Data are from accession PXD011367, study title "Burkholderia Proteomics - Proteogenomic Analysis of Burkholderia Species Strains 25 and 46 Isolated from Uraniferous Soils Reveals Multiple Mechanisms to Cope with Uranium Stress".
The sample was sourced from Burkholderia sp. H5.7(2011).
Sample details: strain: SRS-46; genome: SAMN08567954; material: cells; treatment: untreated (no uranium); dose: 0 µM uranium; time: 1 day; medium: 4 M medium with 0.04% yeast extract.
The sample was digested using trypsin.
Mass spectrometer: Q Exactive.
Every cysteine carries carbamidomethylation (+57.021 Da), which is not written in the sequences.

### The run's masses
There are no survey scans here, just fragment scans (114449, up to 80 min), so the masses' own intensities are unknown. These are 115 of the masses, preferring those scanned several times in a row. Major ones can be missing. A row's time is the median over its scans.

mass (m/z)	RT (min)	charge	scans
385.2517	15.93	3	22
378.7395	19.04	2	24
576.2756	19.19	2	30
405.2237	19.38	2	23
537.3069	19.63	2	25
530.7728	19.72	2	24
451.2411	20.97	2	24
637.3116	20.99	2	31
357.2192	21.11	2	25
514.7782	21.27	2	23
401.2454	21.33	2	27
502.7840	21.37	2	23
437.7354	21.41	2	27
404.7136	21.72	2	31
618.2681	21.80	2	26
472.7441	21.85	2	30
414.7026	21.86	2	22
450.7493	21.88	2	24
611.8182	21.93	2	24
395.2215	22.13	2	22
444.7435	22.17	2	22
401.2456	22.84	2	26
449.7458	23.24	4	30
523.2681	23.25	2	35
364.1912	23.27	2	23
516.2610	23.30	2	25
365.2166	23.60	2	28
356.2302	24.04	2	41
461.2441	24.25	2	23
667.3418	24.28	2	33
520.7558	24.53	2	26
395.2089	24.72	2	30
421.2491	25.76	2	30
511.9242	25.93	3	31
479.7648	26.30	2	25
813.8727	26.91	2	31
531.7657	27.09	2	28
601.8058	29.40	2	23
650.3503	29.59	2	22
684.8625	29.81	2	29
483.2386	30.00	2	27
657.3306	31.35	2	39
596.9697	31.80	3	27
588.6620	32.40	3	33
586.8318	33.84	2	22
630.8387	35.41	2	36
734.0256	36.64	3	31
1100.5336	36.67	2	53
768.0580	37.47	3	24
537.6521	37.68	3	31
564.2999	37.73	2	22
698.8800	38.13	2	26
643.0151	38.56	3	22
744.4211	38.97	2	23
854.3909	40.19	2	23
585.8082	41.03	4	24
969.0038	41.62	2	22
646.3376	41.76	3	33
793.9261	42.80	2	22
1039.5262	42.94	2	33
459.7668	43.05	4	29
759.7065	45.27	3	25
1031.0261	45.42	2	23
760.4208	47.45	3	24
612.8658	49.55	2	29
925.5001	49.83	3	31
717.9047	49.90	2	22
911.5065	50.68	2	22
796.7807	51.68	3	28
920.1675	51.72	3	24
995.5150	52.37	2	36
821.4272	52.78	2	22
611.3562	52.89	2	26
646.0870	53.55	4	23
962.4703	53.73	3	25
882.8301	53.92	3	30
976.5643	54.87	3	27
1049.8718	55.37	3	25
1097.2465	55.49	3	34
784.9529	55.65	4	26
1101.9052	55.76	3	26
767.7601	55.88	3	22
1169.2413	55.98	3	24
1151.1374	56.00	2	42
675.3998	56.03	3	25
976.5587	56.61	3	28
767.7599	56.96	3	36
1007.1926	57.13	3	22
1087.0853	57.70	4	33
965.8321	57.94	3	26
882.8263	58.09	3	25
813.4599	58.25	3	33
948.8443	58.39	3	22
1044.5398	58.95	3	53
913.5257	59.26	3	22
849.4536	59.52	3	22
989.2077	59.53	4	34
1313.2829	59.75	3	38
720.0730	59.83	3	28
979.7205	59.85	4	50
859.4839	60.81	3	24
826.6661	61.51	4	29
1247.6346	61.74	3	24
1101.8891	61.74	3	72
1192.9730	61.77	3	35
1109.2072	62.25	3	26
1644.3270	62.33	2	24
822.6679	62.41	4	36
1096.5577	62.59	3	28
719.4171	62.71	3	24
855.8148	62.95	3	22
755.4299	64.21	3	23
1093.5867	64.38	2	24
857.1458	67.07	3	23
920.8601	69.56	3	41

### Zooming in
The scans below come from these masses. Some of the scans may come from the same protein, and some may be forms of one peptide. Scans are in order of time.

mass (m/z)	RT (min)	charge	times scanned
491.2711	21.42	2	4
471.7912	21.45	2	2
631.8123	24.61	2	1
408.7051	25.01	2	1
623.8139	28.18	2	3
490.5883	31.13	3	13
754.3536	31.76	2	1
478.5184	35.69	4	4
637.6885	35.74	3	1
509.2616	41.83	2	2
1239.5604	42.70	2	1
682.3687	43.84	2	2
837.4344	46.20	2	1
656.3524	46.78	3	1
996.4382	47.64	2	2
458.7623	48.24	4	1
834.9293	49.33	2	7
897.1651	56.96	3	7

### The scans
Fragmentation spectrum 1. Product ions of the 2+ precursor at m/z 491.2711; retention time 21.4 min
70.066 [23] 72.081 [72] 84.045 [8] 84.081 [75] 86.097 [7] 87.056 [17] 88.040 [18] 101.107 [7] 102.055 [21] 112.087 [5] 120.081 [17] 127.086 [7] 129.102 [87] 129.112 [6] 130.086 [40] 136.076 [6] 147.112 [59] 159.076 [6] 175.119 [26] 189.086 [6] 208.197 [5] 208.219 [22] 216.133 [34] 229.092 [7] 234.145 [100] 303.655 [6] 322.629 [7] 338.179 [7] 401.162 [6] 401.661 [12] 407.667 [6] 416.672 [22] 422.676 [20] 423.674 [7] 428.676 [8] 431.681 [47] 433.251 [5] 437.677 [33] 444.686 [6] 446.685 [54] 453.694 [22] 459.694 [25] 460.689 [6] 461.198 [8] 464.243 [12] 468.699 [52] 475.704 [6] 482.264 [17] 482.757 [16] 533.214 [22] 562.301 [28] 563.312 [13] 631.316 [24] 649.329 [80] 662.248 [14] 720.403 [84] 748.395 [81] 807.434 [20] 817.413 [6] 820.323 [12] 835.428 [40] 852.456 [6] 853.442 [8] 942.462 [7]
Candidate: RIYESVSK
Reliability: 98%
From: Probable Fe(2+)-trafficking protein (DM43_4200, A0AA88Z2Y4, Burkholderia cepacia)
Assigned peaks: 72.081: immonium V, 84.045: immonium E-H2O, 84.081: immonium K-NH3, 86.097: immonium L/I, 101.107: immonium K, 102.055: immonium E, 112.087: immonium R-NH3, 129.102: y(1)-H2O, 129.112: a(1), 130.086: y(1)-NH3, 136.076: immonium Y, 147.112: y(1), 216.133: y(2)-H2O, 234.145: y(2), 433.251: b(3), 482.264: precursor-H2O++, 482.757: precursor-NH3++, 562.301: b(4), 631.316: b(5)-H2O, 649.329: b(5), 720.403: a(6), 748.395: b(6), 807.434: a(7), 817.413: b(7)-H2O, 835.428: b(7)

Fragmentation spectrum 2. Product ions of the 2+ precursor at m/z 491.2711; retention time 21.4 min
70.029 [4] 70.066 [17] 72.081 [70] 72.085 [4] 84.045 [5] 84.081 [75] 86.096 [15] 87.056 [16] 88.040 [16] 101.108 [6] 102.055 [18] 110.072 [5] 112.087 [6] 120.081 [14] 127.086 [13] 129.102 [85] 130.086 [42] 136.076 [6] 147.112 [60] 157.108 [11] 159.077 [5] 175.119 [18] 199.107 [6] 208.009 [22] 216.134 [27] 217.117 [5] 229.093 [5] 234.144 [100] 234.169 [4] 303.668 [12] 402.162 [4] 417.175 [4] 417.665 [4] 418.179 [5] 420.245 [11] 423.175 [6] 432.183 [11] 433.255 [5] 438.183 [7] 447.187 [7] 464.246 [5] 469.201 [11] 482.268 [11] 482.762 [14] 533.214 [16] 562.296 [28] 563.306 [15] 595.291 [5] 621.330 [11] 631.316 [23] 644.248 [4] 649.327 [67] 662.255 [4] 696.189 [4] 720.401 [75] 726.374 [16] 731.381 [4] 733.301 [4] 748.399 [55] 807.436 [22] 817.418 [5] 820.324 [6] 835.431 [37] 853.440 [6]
The same precursor as scan 1 and at about the same time. Recurring here: that scan's b(3), b(4), b(5), b(6), b(7), y(1) and y(2).
Candidate: RIYESVSK
Reliability: 99%
From: Probable Fe(2+)-trafficking protein (DM43_4200, A0AA88Z2Y4, Burkholderia cepacia)
Assigned peaks: 72.081: immonium V, 84.045: immonium E-H2O, 84.081: immonium K-NH3, 86.096: immonium L/I, 101.108: immonium K, 102.055: immonium E, 112.087: immonium R-NH3, 129.102: y(1)-H2O, 130.086: y(1)-NH3, 136.076: immonium Y, 147.112: y(1), 216.134: y(2)-H2O, 217.117: y(2)-NH3, 234.144: y(2), 420.245: y(4), 433.255: b(3), 482.268: precursor-H2O++, 482.762: precursor-NH3++, 562.296: b(4), 621.330: a(5), 631.316: b(5)-H2O, 649.327: b(5), 720.401: a(6), 748.399: b(6), 807.436: a(7), 817.418: b(7)-H2O, 835.431: b(7)

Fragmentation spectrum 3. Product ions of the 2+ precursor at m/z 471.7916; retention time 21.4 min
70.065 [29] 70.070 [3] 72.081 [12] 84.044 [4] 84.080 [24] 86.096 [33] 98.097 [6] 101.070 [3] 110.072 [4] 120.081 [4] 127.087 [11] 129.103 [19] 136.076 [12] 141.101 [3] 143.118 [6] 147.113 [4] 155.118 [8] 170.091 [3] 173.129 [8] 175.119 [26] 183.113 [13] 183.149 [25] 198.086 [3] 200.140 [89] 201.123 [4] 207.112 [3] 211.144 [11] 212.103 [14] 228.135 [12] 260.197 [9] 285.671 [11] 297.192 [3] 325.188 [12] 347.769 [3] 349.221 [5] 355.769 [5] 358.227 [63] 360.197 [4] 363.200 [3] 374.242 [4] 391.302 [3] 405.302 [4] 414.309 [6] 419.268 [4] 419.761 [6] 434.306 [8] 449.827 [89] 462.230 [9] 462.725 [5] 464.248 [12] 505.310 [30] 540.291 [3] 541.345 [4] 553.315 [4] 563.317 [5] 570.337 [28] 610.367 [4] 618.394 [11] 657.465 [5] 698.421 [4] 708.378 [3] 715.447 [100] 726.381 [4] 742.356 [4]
Candidate: NLPITTKR
Reliability: 85%
Competing matches: something else (15%)
From: Uracil phosphoribosyltransferase (upp, A0A119AQU7, Burkholderia ubonensis)
Assigned peaks: 70.065: immonium P, 84.080: immonium K-NH3, 86.096: immonium L/I, 175.119: y(1), 183.149: int(LP-CO), 200.140: a(2), 211.144: int(LP), 228.135: b(2), 297.192: a(3), 325.188: b(3), 349.221: y(6)-H2O++, 358.227: y(6)++, 505.310: y(4), 618.394: y(5), 698.421: y(6)-NH3, 715.447: y(6)

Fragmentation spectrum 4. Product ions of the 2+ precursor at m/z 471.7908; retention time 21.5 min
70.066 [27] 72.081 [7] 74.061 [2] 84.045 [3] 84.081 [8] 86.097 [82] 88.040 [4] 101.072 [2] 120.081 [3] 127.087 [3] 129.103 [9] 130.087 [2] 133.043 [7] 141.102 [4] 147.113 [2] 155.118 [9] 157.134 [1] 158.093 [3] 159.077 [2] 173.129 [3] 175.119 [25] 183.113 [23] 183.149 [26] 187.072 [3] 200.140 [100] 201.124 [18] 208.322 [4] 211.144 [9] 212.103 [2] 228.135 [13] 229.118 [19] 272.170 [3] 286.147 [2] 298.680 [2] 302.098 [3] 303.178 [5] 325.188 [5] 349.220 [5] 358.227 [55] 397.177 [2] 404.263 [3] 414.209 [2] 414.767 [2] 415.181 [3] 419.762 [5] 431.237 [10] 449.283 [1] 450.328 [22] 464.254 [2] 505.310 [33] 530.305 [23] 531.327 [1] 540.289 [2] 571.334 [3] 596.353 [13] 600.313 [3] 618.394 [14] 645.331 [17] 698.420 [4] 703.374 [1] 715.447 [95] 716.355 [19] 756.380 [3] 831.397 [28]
The same precursor as scan 3 and at about the same time. The peaks in common include scan 3's b(2), b(3), y(1), y(4), y(5), y(6) and y(6)++.
Candidate: NLPITTKR
Reliability: 99%
From: Uracil phosphoribosyltransferase (upp, A0A119AQU7, Burkholderia ubonensis)
Assigned peaks: 70.066: immonium P, 74.061: immonium T, 84.081: immonium K-NH3, 86.097: immonium L/I, 158.093: y(1)-NH3, 175.119: y(1), 183.149: int(LP-CO), 200.140: a(2), 211.144: int(LP), 228.135: b(2), 325.188: b(3), 349.220: y(6)-H2O++, 358.227: y(6)++, 404.263: y(3), 414.767: y(7)++, 505.310: y(4), 618.394: y(5), 698.420: y(6)-NH3, 715.447: y(6)

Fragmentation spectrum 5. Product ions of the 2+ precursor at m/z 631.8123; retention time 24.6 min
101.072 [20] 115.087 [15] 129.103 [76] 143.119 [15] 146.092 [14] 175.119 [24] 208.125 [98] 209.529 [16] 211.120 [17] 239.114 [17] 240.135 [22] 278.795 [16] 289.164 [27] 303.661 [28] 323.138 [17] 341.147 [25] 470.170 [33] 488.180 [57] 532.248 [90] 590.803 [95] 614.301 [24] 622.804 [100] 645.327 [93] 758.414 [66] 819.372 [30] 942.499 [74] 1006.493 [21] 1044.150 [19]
Candidate: QQTM(ox)LINENR
Reliability: 99%
From: Probable Fe(2+)-trafficking protein (DM43_4200, A0AA88Z2Y4, Burkholderia cepacia)
Assigned peaks: 101.072: a(1), 175.119: y(1), 239.114: b(2)-H2O, 289.164: y(2), 341.147: b(3)-NH3, 488.180: b(4)-NH3, 532.248: y(4), 622.804: precursor-H2O++, 645.327: y(5), 758.414: y(6), 942.499: y(8)-CH4SO, 1006.493: y(8)

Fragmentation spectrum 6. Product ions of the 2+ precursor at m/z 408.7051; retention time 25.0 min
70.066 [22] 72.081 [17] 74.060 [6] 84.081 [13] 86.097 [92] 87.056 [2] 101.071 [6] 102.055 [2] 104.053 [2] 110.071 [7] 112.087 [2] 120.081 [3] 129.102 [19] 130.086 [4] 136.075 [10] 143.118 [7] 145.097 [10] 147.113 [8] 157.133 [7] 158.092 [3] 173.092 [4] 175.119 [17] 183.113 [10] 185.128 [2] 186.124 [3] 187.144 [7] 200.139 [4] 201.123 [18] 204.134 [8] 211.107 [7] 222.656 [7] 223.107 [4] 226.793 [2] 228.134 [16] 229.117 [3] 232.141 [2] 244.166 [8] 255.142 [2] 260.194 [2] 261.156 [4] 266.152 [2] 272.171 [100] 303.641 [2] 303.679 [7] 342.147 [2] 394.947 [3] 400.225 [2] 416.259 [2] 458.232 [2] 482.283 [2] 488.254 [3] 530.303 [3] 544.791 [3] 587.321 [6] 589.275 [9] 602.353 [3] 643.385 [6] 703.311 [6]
Candidate: LNMADPR
Reliability: 99%
From: Probable Fe(2+)-trafficking protein (DM43_4200, A0AA88Z2Y4, Burkholderia cepacia)
Assigned peaks: 70.066: immonium P, 86.097: immonium L/I, 87.056: immonium N, 104.053: immonium M, 112.087: immonium R-NH3, 158.092: y(1)-NH3, 175.119: y(1), 200.139: a(2), 211.107: b(2)-NH3, 228.134: b(2), 255.142: y(2)-NH3, 272.171: y(2), 342.147: b(3)-NH3, 458.232: y(4), 589.275: y(5), 703.311: y(6)

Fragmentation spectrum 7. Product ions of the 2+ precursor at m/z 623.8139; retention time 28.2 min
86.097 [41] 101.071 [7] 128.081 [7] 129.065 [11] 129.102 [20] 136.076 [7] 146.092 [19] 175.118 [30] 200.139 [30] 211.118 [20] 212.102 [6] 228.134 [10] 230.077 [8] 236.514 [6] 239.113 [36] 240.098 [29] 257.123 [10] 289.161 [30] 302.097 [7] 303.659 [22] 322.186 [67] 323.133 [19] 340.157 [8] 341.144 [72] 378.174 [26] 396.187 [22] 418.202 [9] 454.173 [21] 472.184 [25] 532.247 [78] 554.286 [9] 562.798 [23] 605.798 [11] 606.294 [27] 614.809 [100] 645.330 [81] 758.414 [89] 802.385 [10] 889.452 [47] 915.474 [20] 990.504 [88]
Relative to scan 5, the neutral mass is about 16.00 Da lighter. Recurring here: that scan's y(1), y(2), y(4), y(5) and y(6). Moved by the same mass: that scan's y(8) to 990.504.
Candidate: QQTMLINENR
Reliability: 99%
From: Probable Fe(2+)-trafficking protein (DM43_4200, A0AA88Z2Y4, Burkholderia cepacia)
Assigned peaks: 86.097: immonium L/I, 101.071: a(1), 175.118: y(1), 200.139: int(IN-CO), 228.134: int(IN), 239.113: b(2)-H2O, 240.098: b(2)-NH3, 257.123: b(2), 289.161: y(2), 340.157: b(3)-H2O, 341.144: b(3)-NH3, 418.202: y(3), 472.184: b(4)-NH3, 532.247: y(4), 614.809: precursor-H2O++, 645.330: y(5), 758.414: y(6), 889.452: y(7), 990.504: y(8)

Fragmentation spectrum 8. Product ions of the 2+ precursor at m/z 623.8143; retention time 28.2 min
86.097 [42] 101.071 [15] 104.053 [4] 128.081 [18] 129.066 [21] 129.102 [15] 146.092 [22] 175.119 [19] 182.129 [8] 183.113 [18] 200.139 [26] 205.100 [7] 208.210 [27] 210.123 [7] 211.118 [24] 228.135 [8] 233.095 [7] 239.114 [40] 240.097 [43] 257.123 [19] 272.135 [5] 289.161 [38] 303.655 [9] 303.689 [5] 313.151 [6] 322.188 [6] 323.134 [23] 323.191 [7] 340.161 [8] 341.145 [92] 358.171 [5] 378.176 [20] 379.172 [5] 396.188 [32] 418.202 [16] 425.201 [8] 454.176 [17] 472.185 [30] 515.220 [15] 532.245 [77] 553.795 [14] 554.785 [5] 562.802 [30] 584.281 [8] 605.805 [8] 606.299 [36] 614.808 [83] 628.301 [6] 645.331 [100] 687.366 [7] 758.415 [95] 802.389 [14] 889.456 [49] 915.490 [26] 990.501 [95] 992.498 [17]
Same precursor as scan 7 and at about the same time. The peaks in common include scan 7's y(1), y(2), y(3), y(4), y(5), y(6), y(7) and y(8).
Candidate: QQTMLINENR
Reliability: 99%
From: Probable Fe(2+)-trafficking protein (DM43_4200, A0AA88Z2Y4, Burkholderia cepacia)
Assigned peaks: 86.097: immonium L/I, 101.071: a(1), 104.053: immonium M, 175.119: y(1), 200.139: int(IN-CO), 205.100: int(TM-CO), 228.135: int(IN), 233.095: int(TM), 239.114: b(2)-H2O, 240.097: b(2)-NH3, 257.123: b(2), 272.135: y(2)-NH3, 289.161: y(2), 340.161: b(3)-H2O, 341.145: b(3)-NH3, 358.171: b(3), 418.202: y(3), 472.185: b(4)-NH3, 515.220: y(4)-NH3, 532.245: y(4), 584.281: b(5)-H2O, 614.808: precursor-H2O++, 628.301: y(5)-NH3, 645.331: y(5), 758.415: y(6), 889.456: y(7), 990.501: y(8)

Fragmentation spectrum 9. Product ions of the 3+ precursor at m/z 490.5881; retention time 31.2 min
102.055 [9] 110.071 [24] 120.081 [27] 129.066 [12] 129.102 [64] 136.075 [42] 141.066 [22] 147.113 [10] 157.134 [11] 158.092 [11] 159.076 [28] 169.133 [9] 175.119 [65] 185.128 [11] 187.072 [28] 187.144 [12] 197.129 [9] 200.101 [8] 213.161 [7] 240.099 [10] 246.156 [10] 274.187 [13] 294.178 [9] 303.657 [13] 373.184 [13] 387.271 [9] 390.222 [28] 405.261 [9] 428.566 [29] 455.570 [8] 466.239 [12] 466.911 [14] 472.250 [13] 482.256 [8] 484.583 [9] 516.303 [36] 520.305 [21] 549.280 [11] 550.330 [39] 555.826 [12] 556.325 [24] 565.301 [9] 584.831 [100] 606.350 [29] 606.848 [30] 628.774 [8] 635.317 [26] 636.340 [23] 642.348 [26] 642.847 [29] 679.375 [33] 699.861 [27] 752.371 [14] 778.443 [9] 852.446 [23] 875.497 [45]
Candidate: ADDHRPVEYLVR
Reliability: 99%
From: Uracil phosphoribosyltransferase (upp, A0A119AQU7, Burkholderia ubonensis)
Assigned peaks: 102.055: immonium E, 110.071: immonium H, 136.075: immonium Y, 158.092: y(1)-NH3, 159.076: a(2), 169.133: int(PV-CO), 175.119: y(1), 187.072: b(2), 197.129: int(PV), 213.161: int(LV), 274.187: y(2), 387.271: y(3), 390.222: y(9)+++, 428.566: y(10)+++, 466.911: y(11)+++, 484.583: precursor-H2O+++, 516.303: y(8)++, 550.330: y(4), 584.831: y(9)++, 642.348: y(10)++, 642.847: y(10)++ M+1, 679.375: y(5), 699.861: y(11)++, 778.443: y(6), 875.497: y(7)
Probably co-isolated: RTDVYAQAVYQR, charge 3, m/z 490.59; its peaks: 373.184: b(3), 466.239: y(3), 472.250: b(4), 635.317: b(5)

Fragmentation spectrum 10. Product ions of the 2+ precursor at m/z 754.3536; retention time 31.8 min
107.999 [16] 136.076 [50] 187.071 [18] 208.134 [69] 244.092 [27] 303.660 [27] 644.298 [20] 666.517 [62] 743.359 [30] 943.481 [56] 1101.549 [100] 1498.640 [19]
Candidate: GEGYGTSLVNEPER
Reliability: 90%
From: GntP family permease (E3D37_01670, A0AAX2S0K8, Burkholderia cepacia)
Assigned peaks: 136.076: immonium Y, 187.071: b(2), 244.092: b(3), 644.298: y(5), 743.359: y(6), 943.481: y(8), 1101.549: y(10)

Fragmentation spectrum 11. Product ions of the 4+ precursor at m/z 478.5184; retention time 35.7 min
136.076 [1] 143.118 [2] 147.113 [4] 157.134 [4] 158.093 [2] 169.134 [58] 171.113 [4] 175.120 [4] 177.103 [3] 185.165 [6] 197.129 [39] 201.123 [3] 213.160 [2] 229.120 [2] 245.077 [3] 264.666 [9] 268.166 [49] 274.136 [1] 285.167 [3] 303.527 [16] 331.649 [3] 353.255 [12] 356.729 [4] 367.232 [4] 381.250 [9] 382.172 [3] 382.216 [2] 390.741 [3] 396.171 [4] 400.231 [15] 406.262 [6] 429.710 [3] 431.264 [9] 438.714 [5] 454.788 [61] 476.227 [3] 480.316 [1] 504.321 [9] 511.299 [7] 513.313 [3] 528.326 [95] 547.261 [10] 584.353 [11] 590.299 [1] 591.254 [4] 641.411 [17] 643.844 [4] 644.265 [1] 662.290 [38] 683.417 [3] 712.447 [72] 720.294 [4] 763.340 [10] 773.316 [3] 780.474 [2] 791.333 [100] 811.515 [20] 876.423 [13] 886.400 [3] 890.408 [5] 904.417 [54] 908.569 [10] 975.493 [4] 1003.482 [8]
Candidate: AGRFDDEIVPVAIPQRK
Reliability: 99%
From: Acetyl-CoA C-acetyltransferase (DF015_34245, A0AB74D1V7, Burkholderia ubonensis)
Assigned peaks: 143.118: int(VA-CO), 147.113: y(1), 169.134: int(VP-CO), 171.113: int(VA), 185.165: int(IV-CO), 197.129: int(VP), 213.160: int(IV), 245.077: int(DE), 264.666: y(4)++, 268.166: int(PVA), 274.136: b(5)++, 285.167: b(3), 303.527: y(8)+++, 331.649: b(6)++, 356.729: y(6)++, 367.232: int(VPVA), 381.250: int(PVAI), 396.171: b(7)++, 406.262: y(7)++, 454.788: y(8)++, 476.227: int(GRFD), 504.321: y(9)++, 511.299: y(4)-NH3, 528.326: y(4), 547.261: b(5), 641.411: y(5), 662.290: b(6), 712.447: y(6), 763.340: a(7), 773.316: b(7)-H2O, 791.333: b(7), 811.515: y(7), 876.423: a(8), 886.400: b(8)-H2O, 904.417: b(8), 908.569: y(8), 975.493: a(9), 1003.482: b(9)

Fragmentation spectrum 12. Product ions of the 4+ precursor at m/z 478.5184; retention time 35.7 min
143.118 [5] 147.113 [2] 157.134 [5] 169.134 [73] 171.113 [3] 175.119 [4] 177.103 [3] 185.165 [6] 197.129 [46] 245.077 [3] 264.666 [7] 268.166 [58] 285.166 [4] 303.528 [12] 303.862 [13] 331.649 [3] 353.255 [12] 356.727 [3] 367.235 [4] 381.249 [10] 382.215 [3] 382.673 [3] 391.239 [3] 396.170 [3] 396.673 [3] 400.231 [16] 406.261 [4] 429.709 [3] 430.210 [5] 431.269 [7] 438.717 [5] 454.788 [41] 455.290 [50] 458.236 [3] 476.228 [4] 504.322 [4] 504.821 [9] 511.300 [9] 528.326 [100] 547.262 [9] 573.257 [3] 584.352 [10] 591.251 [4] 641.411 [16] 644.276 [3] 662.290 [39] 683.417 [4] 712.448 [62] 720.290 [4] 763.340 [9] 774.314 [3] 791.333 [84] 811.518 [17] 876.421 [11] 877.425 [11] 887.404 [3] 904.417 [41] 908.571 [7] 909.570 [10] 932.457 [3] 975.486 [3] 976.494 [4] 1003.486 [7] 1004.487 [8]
Same precursor as scan 11 and at about the same time. The peaks in common include that scan's y(6), y(6)++, y(7), y(7)++, y(8), y(8)++, y(8)+++ and y(9)++.
Candidate: AGRFDDEIVPVAIPQRK
Reliability: 99%
From: Acetyl-CoA C-acetyltransferase (DF015_34245, A0AB74D1V7, Burkholderia ubonensis)
Assigned peaks: 143.118: int(VA-CO), 147.113: y(1), 169.134: int(VP-CO), 171.113: int(VA), 197.129: int(VP), 245.077: int(DE), 264.666: y(4)++, 268.166: int(PVA), 285.166: b(3), 303.528: y(8)+++, 303.862: y(8)+++ M+1, 331.649: b(6)++, 356.727: y(6)++, 367.235: int(VPVA), 381.249: int(PVAI), 396.170: b(7)++, 406.261: y(7)++, 431.269: y(3), 454.788: y(8)++, 476.228: int(GRFD), 504.322: y(9)++, 511.300: y(4)-NH3, 528.326: y(4), 547.262: b(5), 641.411: y(5), 644.276: b(6)-H2O, 662.290: b(6), 712.448: y(6), 763.340: a(7), 791.333: b(7), 811.518: y(7), 876.421: a(8), 877.425: a(8) M+1, 904.417: b(8), 908.571: y(8), 975.486: a(9), 1003.486: b(9), 1004.487: b(9) M+1

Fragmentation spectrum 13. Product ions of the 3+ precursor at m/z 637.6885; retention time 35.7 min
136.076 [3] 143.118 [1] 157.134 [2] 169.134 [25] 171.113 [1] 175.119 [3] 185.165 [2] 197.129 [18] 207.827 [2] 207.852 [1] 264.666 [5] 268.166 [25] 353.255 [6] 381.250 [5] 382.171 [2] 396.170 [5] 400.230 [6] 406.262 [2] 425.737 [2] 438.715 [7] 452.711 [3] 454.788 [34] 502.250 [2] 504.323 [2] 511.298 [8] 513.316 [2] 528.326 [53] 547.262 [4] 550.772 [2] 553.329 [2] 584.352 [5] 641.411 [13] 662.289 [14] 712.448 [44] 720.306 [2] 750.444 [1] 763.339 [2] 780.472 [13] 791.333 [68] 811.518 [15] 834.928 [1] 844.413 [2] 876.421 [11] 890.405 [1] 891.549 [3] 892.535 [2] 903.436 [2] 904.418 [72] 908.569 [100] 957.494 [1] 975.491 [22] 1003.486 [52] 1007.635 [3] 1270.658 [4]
The same neutral mass as scan 11, at another charge and at about the same time. Shared peaks include scan 11's y(4)++, y(5), y(6), y(7), y(7)++, y(8), y(8)++ and y(9)++.
Candidate: AGRFDDEIVPVAIPQRK
Reliability: 99%
From: Acetyl-CoA C-acetyltransferase (DF015_34245, A0AB74D1V7, Burkholderia ubonensis)
Assigned peaks: 143.118: int(VA-CO), 169.134: int(VP-CO), 171.113: int(VA), 197.129: int(VP), 264.666: y(4)++, 268.166: int(PVA), 381.250: int(PVAI), 396.170: b(7)++, 406.262: y(7)++, 452.711: b(8)++, 454.788: y(8)++, 502.250: b(9)++, 504.323: y(9)++, 511.298: y(4)-NH3, 528.326: y(4), 547.262: b(5), 550.772: b(10)++, 641.411: y(5), 662.289: b(6), 712.448: y(6), 763.339: a(7), 791.333: b(7), 811.518: y(7), 876.421: a(8), 891.549: y(8)-NH3, 904.418: b(8), 908.569: y(8), 975.491: a(9), 1003.486: b(9), 1007.635: y(9)

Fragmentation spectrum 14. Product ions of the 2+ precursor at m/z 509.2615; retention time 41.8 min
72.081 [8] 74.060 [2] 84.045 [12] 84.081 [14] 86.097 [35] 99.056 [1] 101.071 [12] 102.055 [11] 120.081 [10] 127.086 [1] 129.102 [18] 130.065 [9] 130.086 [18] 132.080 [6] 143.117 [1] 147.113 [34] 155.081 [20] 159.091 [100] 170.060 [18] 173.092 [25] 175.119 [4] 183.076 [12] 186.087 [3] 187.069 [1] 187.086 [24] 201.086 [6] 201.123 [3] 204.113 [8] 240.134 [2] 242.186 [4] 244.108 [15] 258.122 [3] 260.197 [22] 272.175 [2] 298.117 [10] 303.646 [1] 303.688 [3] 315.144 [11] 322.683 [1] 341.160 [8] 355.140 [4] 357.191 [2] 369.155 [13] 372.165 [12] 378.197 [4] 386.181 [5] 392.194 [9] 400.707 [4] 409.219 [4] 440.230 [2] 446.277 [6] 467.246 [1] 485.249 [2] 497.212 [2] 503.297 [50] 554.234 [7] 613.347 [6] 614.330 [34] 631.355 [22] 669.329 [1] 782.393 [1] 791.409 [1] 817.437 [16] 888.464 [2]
Candidate: EAWQGWLK
Reliability: 99%
From: Probable Fe(2+)-trafficking protein (DM43_4200, A0AA88Z2Y4, Burkholderia cepacia)
Assigned peaks: 84.045: immonium E-H2O, 84.081: immonium K-NH3, 86.097: immonium L/I, 101.071: immonium Q, 102.055: a(1), 129.102: y(1)-H2O, 130.086: y(1)-NH3, 147.113: y(1), 159.091: immonium W, 173.092: a(2), 183.076: b(2)-H2O, 186.087: int(QG), 201.086: b(2), 242.186: y(2)-H2O, 244.108: int(GW), 258.122: int(AW), 260.197: y(2), 315.144: int(WQ), 357.191: int(GWL), 369.155: b(3)-H2O, 372.165: int(WQG), 386.181: int(AWQ), 400.707: y(6)-NH3++, 409.219: y(6)++, 446.277: y(3), 485.249: int(QGWL), 497.212: b(4)-H2O, 503.297: y(4), 554.234: b(5)-H2O, 614.330: y(5)-NH3, 631.355: y(5), 817.437: y(6), 888.464: y(7)

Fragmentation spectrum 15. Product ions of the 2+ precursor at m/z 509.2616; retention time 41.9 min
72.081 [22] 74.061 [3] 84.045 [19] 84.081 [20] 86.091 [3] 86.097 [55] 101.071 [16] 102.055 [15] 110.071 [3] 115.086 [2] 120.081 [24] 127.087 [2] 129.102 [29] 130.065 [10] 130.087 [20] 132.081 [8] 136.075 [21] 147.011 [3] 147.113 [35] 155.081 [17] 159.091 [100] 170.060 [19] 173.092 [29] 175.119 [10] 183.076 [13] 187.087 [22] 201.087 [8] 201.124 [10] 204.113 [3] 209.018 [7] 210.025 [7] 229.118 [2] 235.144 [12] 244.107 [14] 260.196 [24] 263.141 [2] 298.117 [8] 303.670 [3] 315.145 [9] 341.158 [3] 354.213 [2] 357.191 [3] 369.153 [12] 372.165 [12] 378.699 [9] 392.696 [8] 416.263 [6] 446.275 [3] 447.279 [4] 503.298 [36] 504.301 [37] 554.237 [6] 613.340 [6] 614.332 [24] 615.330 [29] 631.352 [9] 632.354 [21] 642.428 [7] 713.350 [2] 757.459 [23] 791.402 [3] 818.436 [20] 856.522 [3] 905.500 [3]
Same precursor as scan 14 and at about the same time. Shared peaks include scan 14's b(2), y(1), y(2), y(3), y(4) and y(5).
Candidate: EAWQGWLK
Reliability: 99%
From: Probable Fe(2+)-trafficking protein (DM43_4200, A0AA88Z2Y4, Burkholderia cepacia)
Assigned peaks: 84.045: immonium E-H2O, 84.081: immonium K-NH3, 86.097: immonium L/I, 101.071: immonium Q, 102.055: a(1), 129.102: y(1)-H2O, 130.087: y(1)-NH3, 147.113: y(1), 159.091: immonium W, 173.092: a(2), 183.076: b(2)-H2O, 201.087: b(2), 244.107: int(GW), 260.196: y(2), 315.145: int(WQ), 357.191: int(GWL), 369.153: b(3)-H2O, 372.165: int(WQG), 446.275: y(3), 503.298: y(4), 554.237: b(5)-H2O, 614.332: y(5)-NH3, 631.352: y(5)

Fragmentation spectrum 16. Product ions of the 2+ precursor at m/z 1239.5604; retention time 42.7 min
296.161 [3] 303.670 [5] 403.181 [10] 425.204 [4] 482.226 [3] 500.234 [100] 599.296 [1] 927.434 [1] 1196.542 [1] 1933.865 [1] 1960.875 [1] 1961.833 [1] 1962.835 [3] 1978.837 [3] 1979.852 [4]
Candidate: QTEKYFFGEGADQASGYVPPTEG
Reliability: 60%
Competing matches: something else (40%)
From: Probable Fe(2+)-trafficking protein (DM43_4200, A0AA88Z2Y4, Burkholderia cepacia), if the peptide is right
Assigned peaks: 296.161: int(PPT), 403.181: y(4), 425.204: int(PPTE), 482.226: y(5)-H2O, 500.234: y(5), 599.296: y(6), 927.434: b(7)-NH3, 1960.875: b(18)-H2O, 1961.833: b(18)-NH3, 1962.835: b(18)-NH3 M+1

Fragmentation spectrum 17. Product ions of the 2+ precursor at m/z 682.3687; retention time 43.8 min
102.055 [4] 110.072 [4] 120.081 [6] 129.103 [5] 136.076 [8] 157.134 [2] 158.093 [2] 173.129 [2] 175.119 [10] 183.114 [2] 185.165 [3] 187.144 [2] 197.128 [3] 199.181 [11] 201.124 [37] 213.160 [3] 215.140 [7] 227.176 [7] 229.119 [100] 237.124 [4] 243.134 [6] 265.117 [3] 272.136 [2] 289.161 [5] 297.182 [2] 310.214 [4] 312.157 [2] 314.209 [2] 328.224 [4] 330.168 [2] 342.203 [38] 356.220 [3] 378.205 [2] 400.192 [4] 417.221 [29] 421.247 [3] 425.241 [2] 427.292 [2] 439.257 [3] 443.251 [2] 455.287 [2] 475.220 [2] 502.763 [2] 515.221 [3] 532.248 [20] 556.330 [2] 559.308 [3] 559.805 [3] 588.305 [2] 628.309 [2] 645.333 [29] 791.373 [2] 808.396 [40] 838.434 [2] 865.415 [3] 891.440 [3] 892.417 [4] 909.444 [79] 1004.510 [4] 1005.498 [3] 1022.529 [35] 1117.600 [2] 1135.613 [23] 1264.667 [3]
Candidate: none found

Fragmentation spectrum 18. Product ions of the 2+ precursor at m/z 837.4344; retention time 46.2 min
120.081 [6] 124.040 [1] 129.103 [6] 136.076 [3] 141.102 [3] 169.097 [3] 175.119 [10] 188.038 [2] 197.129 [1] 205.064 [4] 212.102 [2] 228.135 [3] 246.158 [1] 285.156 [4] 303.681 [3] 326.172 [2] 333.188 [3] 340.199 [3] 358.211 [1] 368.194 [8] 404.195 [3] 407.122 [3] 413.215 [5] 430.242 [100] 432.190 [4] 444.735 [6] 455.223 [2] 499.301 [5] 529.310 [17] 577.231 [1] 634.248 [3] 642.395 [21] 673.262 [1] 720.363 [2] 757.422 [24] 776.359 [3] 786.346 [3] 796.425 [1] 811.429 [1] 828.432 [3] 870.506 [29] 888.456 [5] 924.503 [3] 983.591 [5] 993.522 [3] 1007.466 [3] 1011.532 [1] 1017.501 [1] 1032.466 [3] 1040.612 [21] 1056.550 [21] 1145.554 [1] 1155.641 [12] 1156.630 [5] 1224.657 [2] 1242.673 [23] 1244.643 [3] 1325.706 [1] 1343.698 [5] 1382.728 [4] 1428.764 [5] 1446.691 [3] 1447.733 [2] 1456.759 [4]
Candidate: AGVGM(ox)SDGLLDLVPSAR
Reliability: 99%
From: Uracil phosphoribosyltransferase (upp, A0A119AQU7, Burkholderia ubonensis)
Assigned peaks: 175.119: y(1), 197.129: int(VP), 205.064: int(GM(ox)), 228.135: b(3), 246.158: y(2), 285.156: b(4), 333.188: y(3), 368.194: b(5)-CH4SO, 404.195: a(5), 407.122: int(GM(ox)SD), 413.215: y(4)-NH3, 430.242: y(4), 432.190: b(5), 455.223: b(6)-CH4SO, 529.310: y(5), 634.248: b(7), 642.395: y(6), 673.262: b(8)-H2O, 757.422: y(7), 786.346: b(9)-H2O, 828.432: precursor-H2O++, 870.506: y(8), 983.591: y(9), 1032.466: b(11), 1040.612: y(10), 1145.554: b(12), 1155.641: y(11), 1224.657: y(12)-H2O, 1242.673: y(12), 1325.706: y(13)-CH4SO, 1382.728: y(14)-CH4SO
Probably co-isolated: VTERPEVISFAGGLPAPATFPAER, charge 3, m/z 838.12; its peaks: 811.429: b(7), 888.456: y(8), 1056.550: y(10), 1343.698: b(13)

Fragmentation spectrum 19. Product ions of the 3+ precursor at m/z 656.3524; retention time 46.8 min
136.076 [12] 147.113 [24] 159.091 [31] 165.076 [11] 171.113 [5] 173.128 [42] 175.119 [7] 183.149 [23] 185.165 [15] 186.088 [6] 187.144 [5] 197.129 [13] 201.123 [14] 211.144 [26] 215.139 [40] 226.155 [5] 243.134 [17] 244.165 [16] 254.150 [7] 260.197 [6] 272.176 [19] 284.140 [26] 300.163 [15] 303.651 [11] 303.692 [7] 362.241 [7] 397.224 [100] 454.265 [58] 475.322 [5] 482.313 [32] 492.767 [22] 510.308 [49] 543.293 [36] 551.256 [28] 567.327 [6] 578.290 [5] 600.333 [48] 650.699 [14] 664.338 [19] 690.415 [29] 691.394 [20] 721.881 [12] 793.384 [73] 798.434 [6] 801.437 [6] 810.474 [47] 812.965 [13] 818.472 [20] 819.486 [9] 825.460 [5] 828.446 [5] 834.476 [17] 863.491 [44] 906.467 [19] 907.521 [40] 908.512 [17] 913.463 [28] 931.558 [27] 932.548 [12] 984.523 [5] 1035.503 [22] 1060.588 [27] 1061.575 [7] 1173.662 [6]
Candidate: LGKEAEGLDFPPLPGELGK
Reliability: 90%
From: Probable Fe(2+)-trafficking protein (DM43_4200, A0AA88Z2Y4, Burkholderia cepacia)
Assigned peaks: 147.113: y(1), 171.113: b(2), 397.224: y(8)-NH3++, 454.265: y(9)++, 600.333: y(6), 798.434: b(8), 810.474: y(8), 907.521: y(9), 913.463: b(9)
Probably co-isolated: HGVQELEIELQSQLSKK, charge 3, m/z 656.03; its peaks: 362.241: y(3), 475.322: y(4), 551.256: b(5), 664.338: b(6), 690.415: y(6), 793.384: b(7), 818.472: y(7), 906.467: b(8), 931.558: y(8), 1035.503: b(9)

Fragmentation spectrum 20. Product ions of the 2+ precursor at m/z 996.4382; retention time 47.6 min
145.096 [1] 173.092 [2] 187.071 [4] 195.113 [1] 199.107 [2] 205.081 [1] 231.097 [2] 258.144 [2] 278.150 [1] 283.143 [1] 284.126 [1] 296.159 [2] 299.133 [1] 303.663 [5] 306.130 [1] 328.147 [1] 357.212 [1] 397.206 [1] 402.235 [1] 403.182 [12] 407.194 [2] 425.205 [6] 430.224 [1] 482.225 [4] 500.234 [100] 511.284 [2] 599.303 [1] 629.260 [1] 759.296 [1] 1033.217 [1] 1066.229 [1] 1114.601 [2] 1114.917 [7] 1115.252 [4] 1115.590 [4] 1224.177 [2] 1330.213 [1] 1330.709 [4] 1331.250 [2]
Candidate: YFFGEGADQASGYVPPTEG
Reliability: 90%
From: Probable Fe(2+)-trafficking protein (DM43_4200, A0AA88Z2Y4, Burkholderia cepacia)
Assigned peaks: 187.071: y(2)-H2O, 195.113: int(PP), 199.107: int(PT), 205.081: y(2), 231.097: int(TE), 278.150: int(PPT-H2O), 283.143: a(2), 296.159: int(PPT), 306.130: y(3), 328.147: int(PTE), 403.182: y(4), 407.194: int(SGYV), 425.205: int(PPTE), 482.225: y(5)-H2O, 500.234: y(5), 599.303: y(6)

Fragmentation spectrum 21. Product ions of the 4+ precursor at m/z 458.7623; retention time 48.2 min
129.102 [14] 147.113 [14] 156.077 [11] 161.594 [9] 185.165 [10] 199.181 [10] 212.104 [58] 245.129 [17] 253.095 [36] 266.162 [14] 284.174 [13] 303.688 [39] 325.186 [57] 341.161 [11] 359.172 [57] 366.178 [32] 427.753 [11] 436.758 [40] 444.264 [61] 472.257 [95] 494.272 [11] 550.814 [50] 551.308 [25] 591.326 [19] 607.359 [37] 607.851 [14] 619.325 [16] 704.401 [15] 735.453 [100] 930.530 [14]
Candidate: FPNLFILDHPLIQHK
Reliability: 99%
From: Uracil phosphoribosyltransferase (upp, A0A119AQU7, Burkholderia ubonensis)
Assigned peaks: 129.102: y(1)-H2O, 147.113: y(1), 212.104: int(PN), 245.129: b(2), 253.095: int(DH), 266.162: y(2)-H2O, 284.174: y(2), 325.186: int(PNL), 341.161: b(3)-H2O, 359.172: b(3), 366.178: int(LDH), 436.758: y(7)++, 444.264: a(4), 472.257: b(4), 494.272: y(8)++, 550.814: y(9)++, 591.326: a(5), 607.359: y(10)++, 619.325: b(5), 735.453: y(6)

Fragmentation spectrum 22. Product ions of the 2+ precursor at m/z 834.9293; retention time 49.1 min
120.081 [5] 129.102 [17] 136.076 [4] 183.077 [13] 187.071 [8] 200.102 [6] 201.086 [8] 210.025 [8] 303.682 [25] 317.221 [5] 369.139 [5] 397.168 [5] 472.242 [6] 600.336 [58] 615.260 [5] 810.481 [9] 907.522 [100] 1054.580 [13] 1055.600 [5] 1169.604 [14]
Compared with scan 19, this peptide measures about 298.19 Da lighter. The peaks in common include that scan's y(6), y(8) and y(9). Shifted by that mass: that scan's b(9) to 615.260 (b(6) here).
Candidate: EAEGLDFPPLPGELGK
Reliability: 90%
From: Probable Fe(2+)-trafficking protein (DM43_4200, A0AA88Z2Y4, Burkholderia cepacia)
Assigned peaks: 120.081: immonium F, 129.102: y(1)-H2O, 183.077: b(2)-H2O, 187.071: int(EG), 201.086: b(2), 317.221: y(3), 369.139: b(4)-H2O, 600.336: y(6), 615.260: b(6), 810.481: y(8), 907.522: y(9), 1054.580: y(10), 1169.604: y(11)

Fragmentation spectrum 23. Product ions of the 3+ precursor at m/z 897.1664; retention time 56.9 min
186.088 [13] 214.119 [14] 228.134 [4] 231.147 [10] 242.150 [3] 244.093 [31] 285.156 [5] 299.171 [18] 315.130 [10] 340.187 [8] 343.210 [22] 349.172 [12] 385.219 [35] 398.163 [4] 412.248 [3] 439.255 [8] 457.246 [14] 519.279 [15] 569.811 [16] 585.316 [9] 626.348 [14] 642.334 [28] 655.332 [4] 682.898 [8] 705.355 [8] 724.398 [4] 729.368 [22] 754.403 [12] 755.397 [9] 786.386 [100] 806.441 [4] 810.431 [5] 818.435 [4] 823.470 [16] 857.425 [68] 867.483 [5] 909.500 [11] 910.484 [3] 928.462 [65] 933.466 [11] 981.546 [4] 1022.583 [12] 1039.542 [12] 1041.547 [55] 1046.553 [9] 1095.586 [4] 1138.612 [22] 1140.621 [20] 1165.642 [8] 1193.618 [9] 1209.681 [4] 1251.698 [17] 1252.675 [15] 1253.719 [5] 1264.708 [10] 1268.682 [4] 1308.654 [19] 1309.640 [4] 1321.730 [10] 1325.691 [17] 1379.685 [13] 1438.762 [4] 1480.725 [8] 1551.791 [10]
Candidate: AGVKPE(me)QVSEVILGQVLAAGSGQNPAR
Reliability: 60%
Competing matches: AGVK(me)PEQVSEVILGQVLAAGSGQNPAR (25%); something else (15%)
From: Acetyl-CoA C-acetyltransferase (DF015_34245, A0AB74D1V7, Burkholderia ubonensis)
Assigned peaks, taking the likeliest candidate: 186.088: int(GQ), 228.134: b(3), 285.156: int(GQV), 299.171: int(LGQ), 343.210: y(3), 457.246: y(4), 569.811: b(11)++, 585.316: y(5), 626.348: b(12)++, 642.334: y(6), 682.898: b(13)++, 724.398: b(7), 729.368: y(7), 786.386: y(8), 806.441: b(8)-NH3, 823.470: b(8), 857.425: y(9), 910.484: b(9), 928.462: y(10), 1039.542: b(10), 1041.547: y(11), 1138.612: b(11), 1140.621: y(12), 1165.642: b(24)-NH3++, 1251.698: b(12), 1268.682: y(13), 1308.654: y(14)-NH3, 1325.691: y(14), 1438.762: y(15)

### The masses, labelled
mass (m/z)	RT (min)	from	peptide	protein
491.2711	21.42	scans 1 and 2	RIYESVSK	Probable Fe(2+)-trafficking protein (A0AA88Z2Y4)
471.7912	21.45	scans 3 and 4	NLPITTKR	upp
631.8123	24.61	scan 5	QQTM(ox)LINENR	Probable Fe(2+)-trafficking protein (A0AA88Z2Y4)
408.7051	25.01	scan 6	LNMADPR	Probable Fe(2+)-trafficking protein (A0AA88Z2Y4)
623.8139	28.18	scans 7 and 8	QQTMLINENR	Probable Fe(2+)-trafficking protein (A0AA88Z2Y4)
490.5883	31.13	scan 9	ADDHRPVEYLVR	upp
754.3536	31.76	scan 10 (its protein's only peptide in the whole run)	GEGYGTSLVNEPER	GntP family permease (A0AAX2S0K8) (rests on one peptide)
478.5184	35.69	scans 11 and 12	AGRFDDEIVPVAIPQRK	Acetyl-CoA C-acetyltransferase (A0AB74D1V7)
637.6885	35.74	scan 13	AGRFDDEIVPVAIPQRK	Acetyl-CoA C-acetyltransferase (A0AB74D1V7)
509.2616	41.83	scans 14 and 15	EAWQGWLK	Probable Fe(2+)-trafficking protein (A0AA88Z2Y4)
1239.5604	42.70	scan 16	QTEKYFFGEGADQASGYVPPTEG (uncertain)	Probable Fe(2+)-trafficking protein (A0AA88Z2Y4), if the peptide is right
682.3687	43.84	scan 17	unassigned	-
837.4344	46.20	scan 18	AGVGM(ox)SDGLLDLVPSAR	upp
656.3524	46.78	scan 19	LGKEAEGLDFPPLPGELGK	Probable Fe(2+)-trafficking protein (A0AA88Z2Y4)
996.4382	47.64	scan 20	YFFGEGADQASGYVPPTEG	Probable Fe(2+)-trafficking protein (A0AA88Z2Y4)
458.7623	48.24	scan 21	FPNLFILDHPLIQHK	upp
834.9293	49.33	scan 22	EAEGLDFPPLPGELGK	Probable Fe(2+)-trafficking protein (A0AA88Z2Y4)
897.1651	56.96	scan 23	AGVKPE(me)QVSEVILGQVLAAGSGQNPAR (site uncertain)	Acetyl-CoA C-acetyltransferase (A0AB74D1V7)

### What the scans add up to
- Scans 1, 2, 5, 6, 7, 8, 14, 15, 19, 20 and 22: 7 peptides of Probable Fe(2+)-trafficking protein (DM43_4200, A0AA88Z2Y4, Burkholderia cepacia). These scans cover residues 10-61 and 73-91 of its 91 residues. Scan 16 may belong here too.
- Scans 3, 4, 9, 18 and 21: 4 peptides of Uracil phosphoribosyltransferase (upp, A0A119AQU7, Burkholderia ubonensis). These scans cover residues 7-21, 53-60, 86-102 and 111-122 of its 216 residues.
- Scans 11, 12, 13 and 23: 2 peptides of Acetyl-CoA C-acetyltransferase (DF015_34245, A0AB74D1V7, Burkholderia ubonensis). These scans cover residues 41-67 and 192-208 of its 348 residues.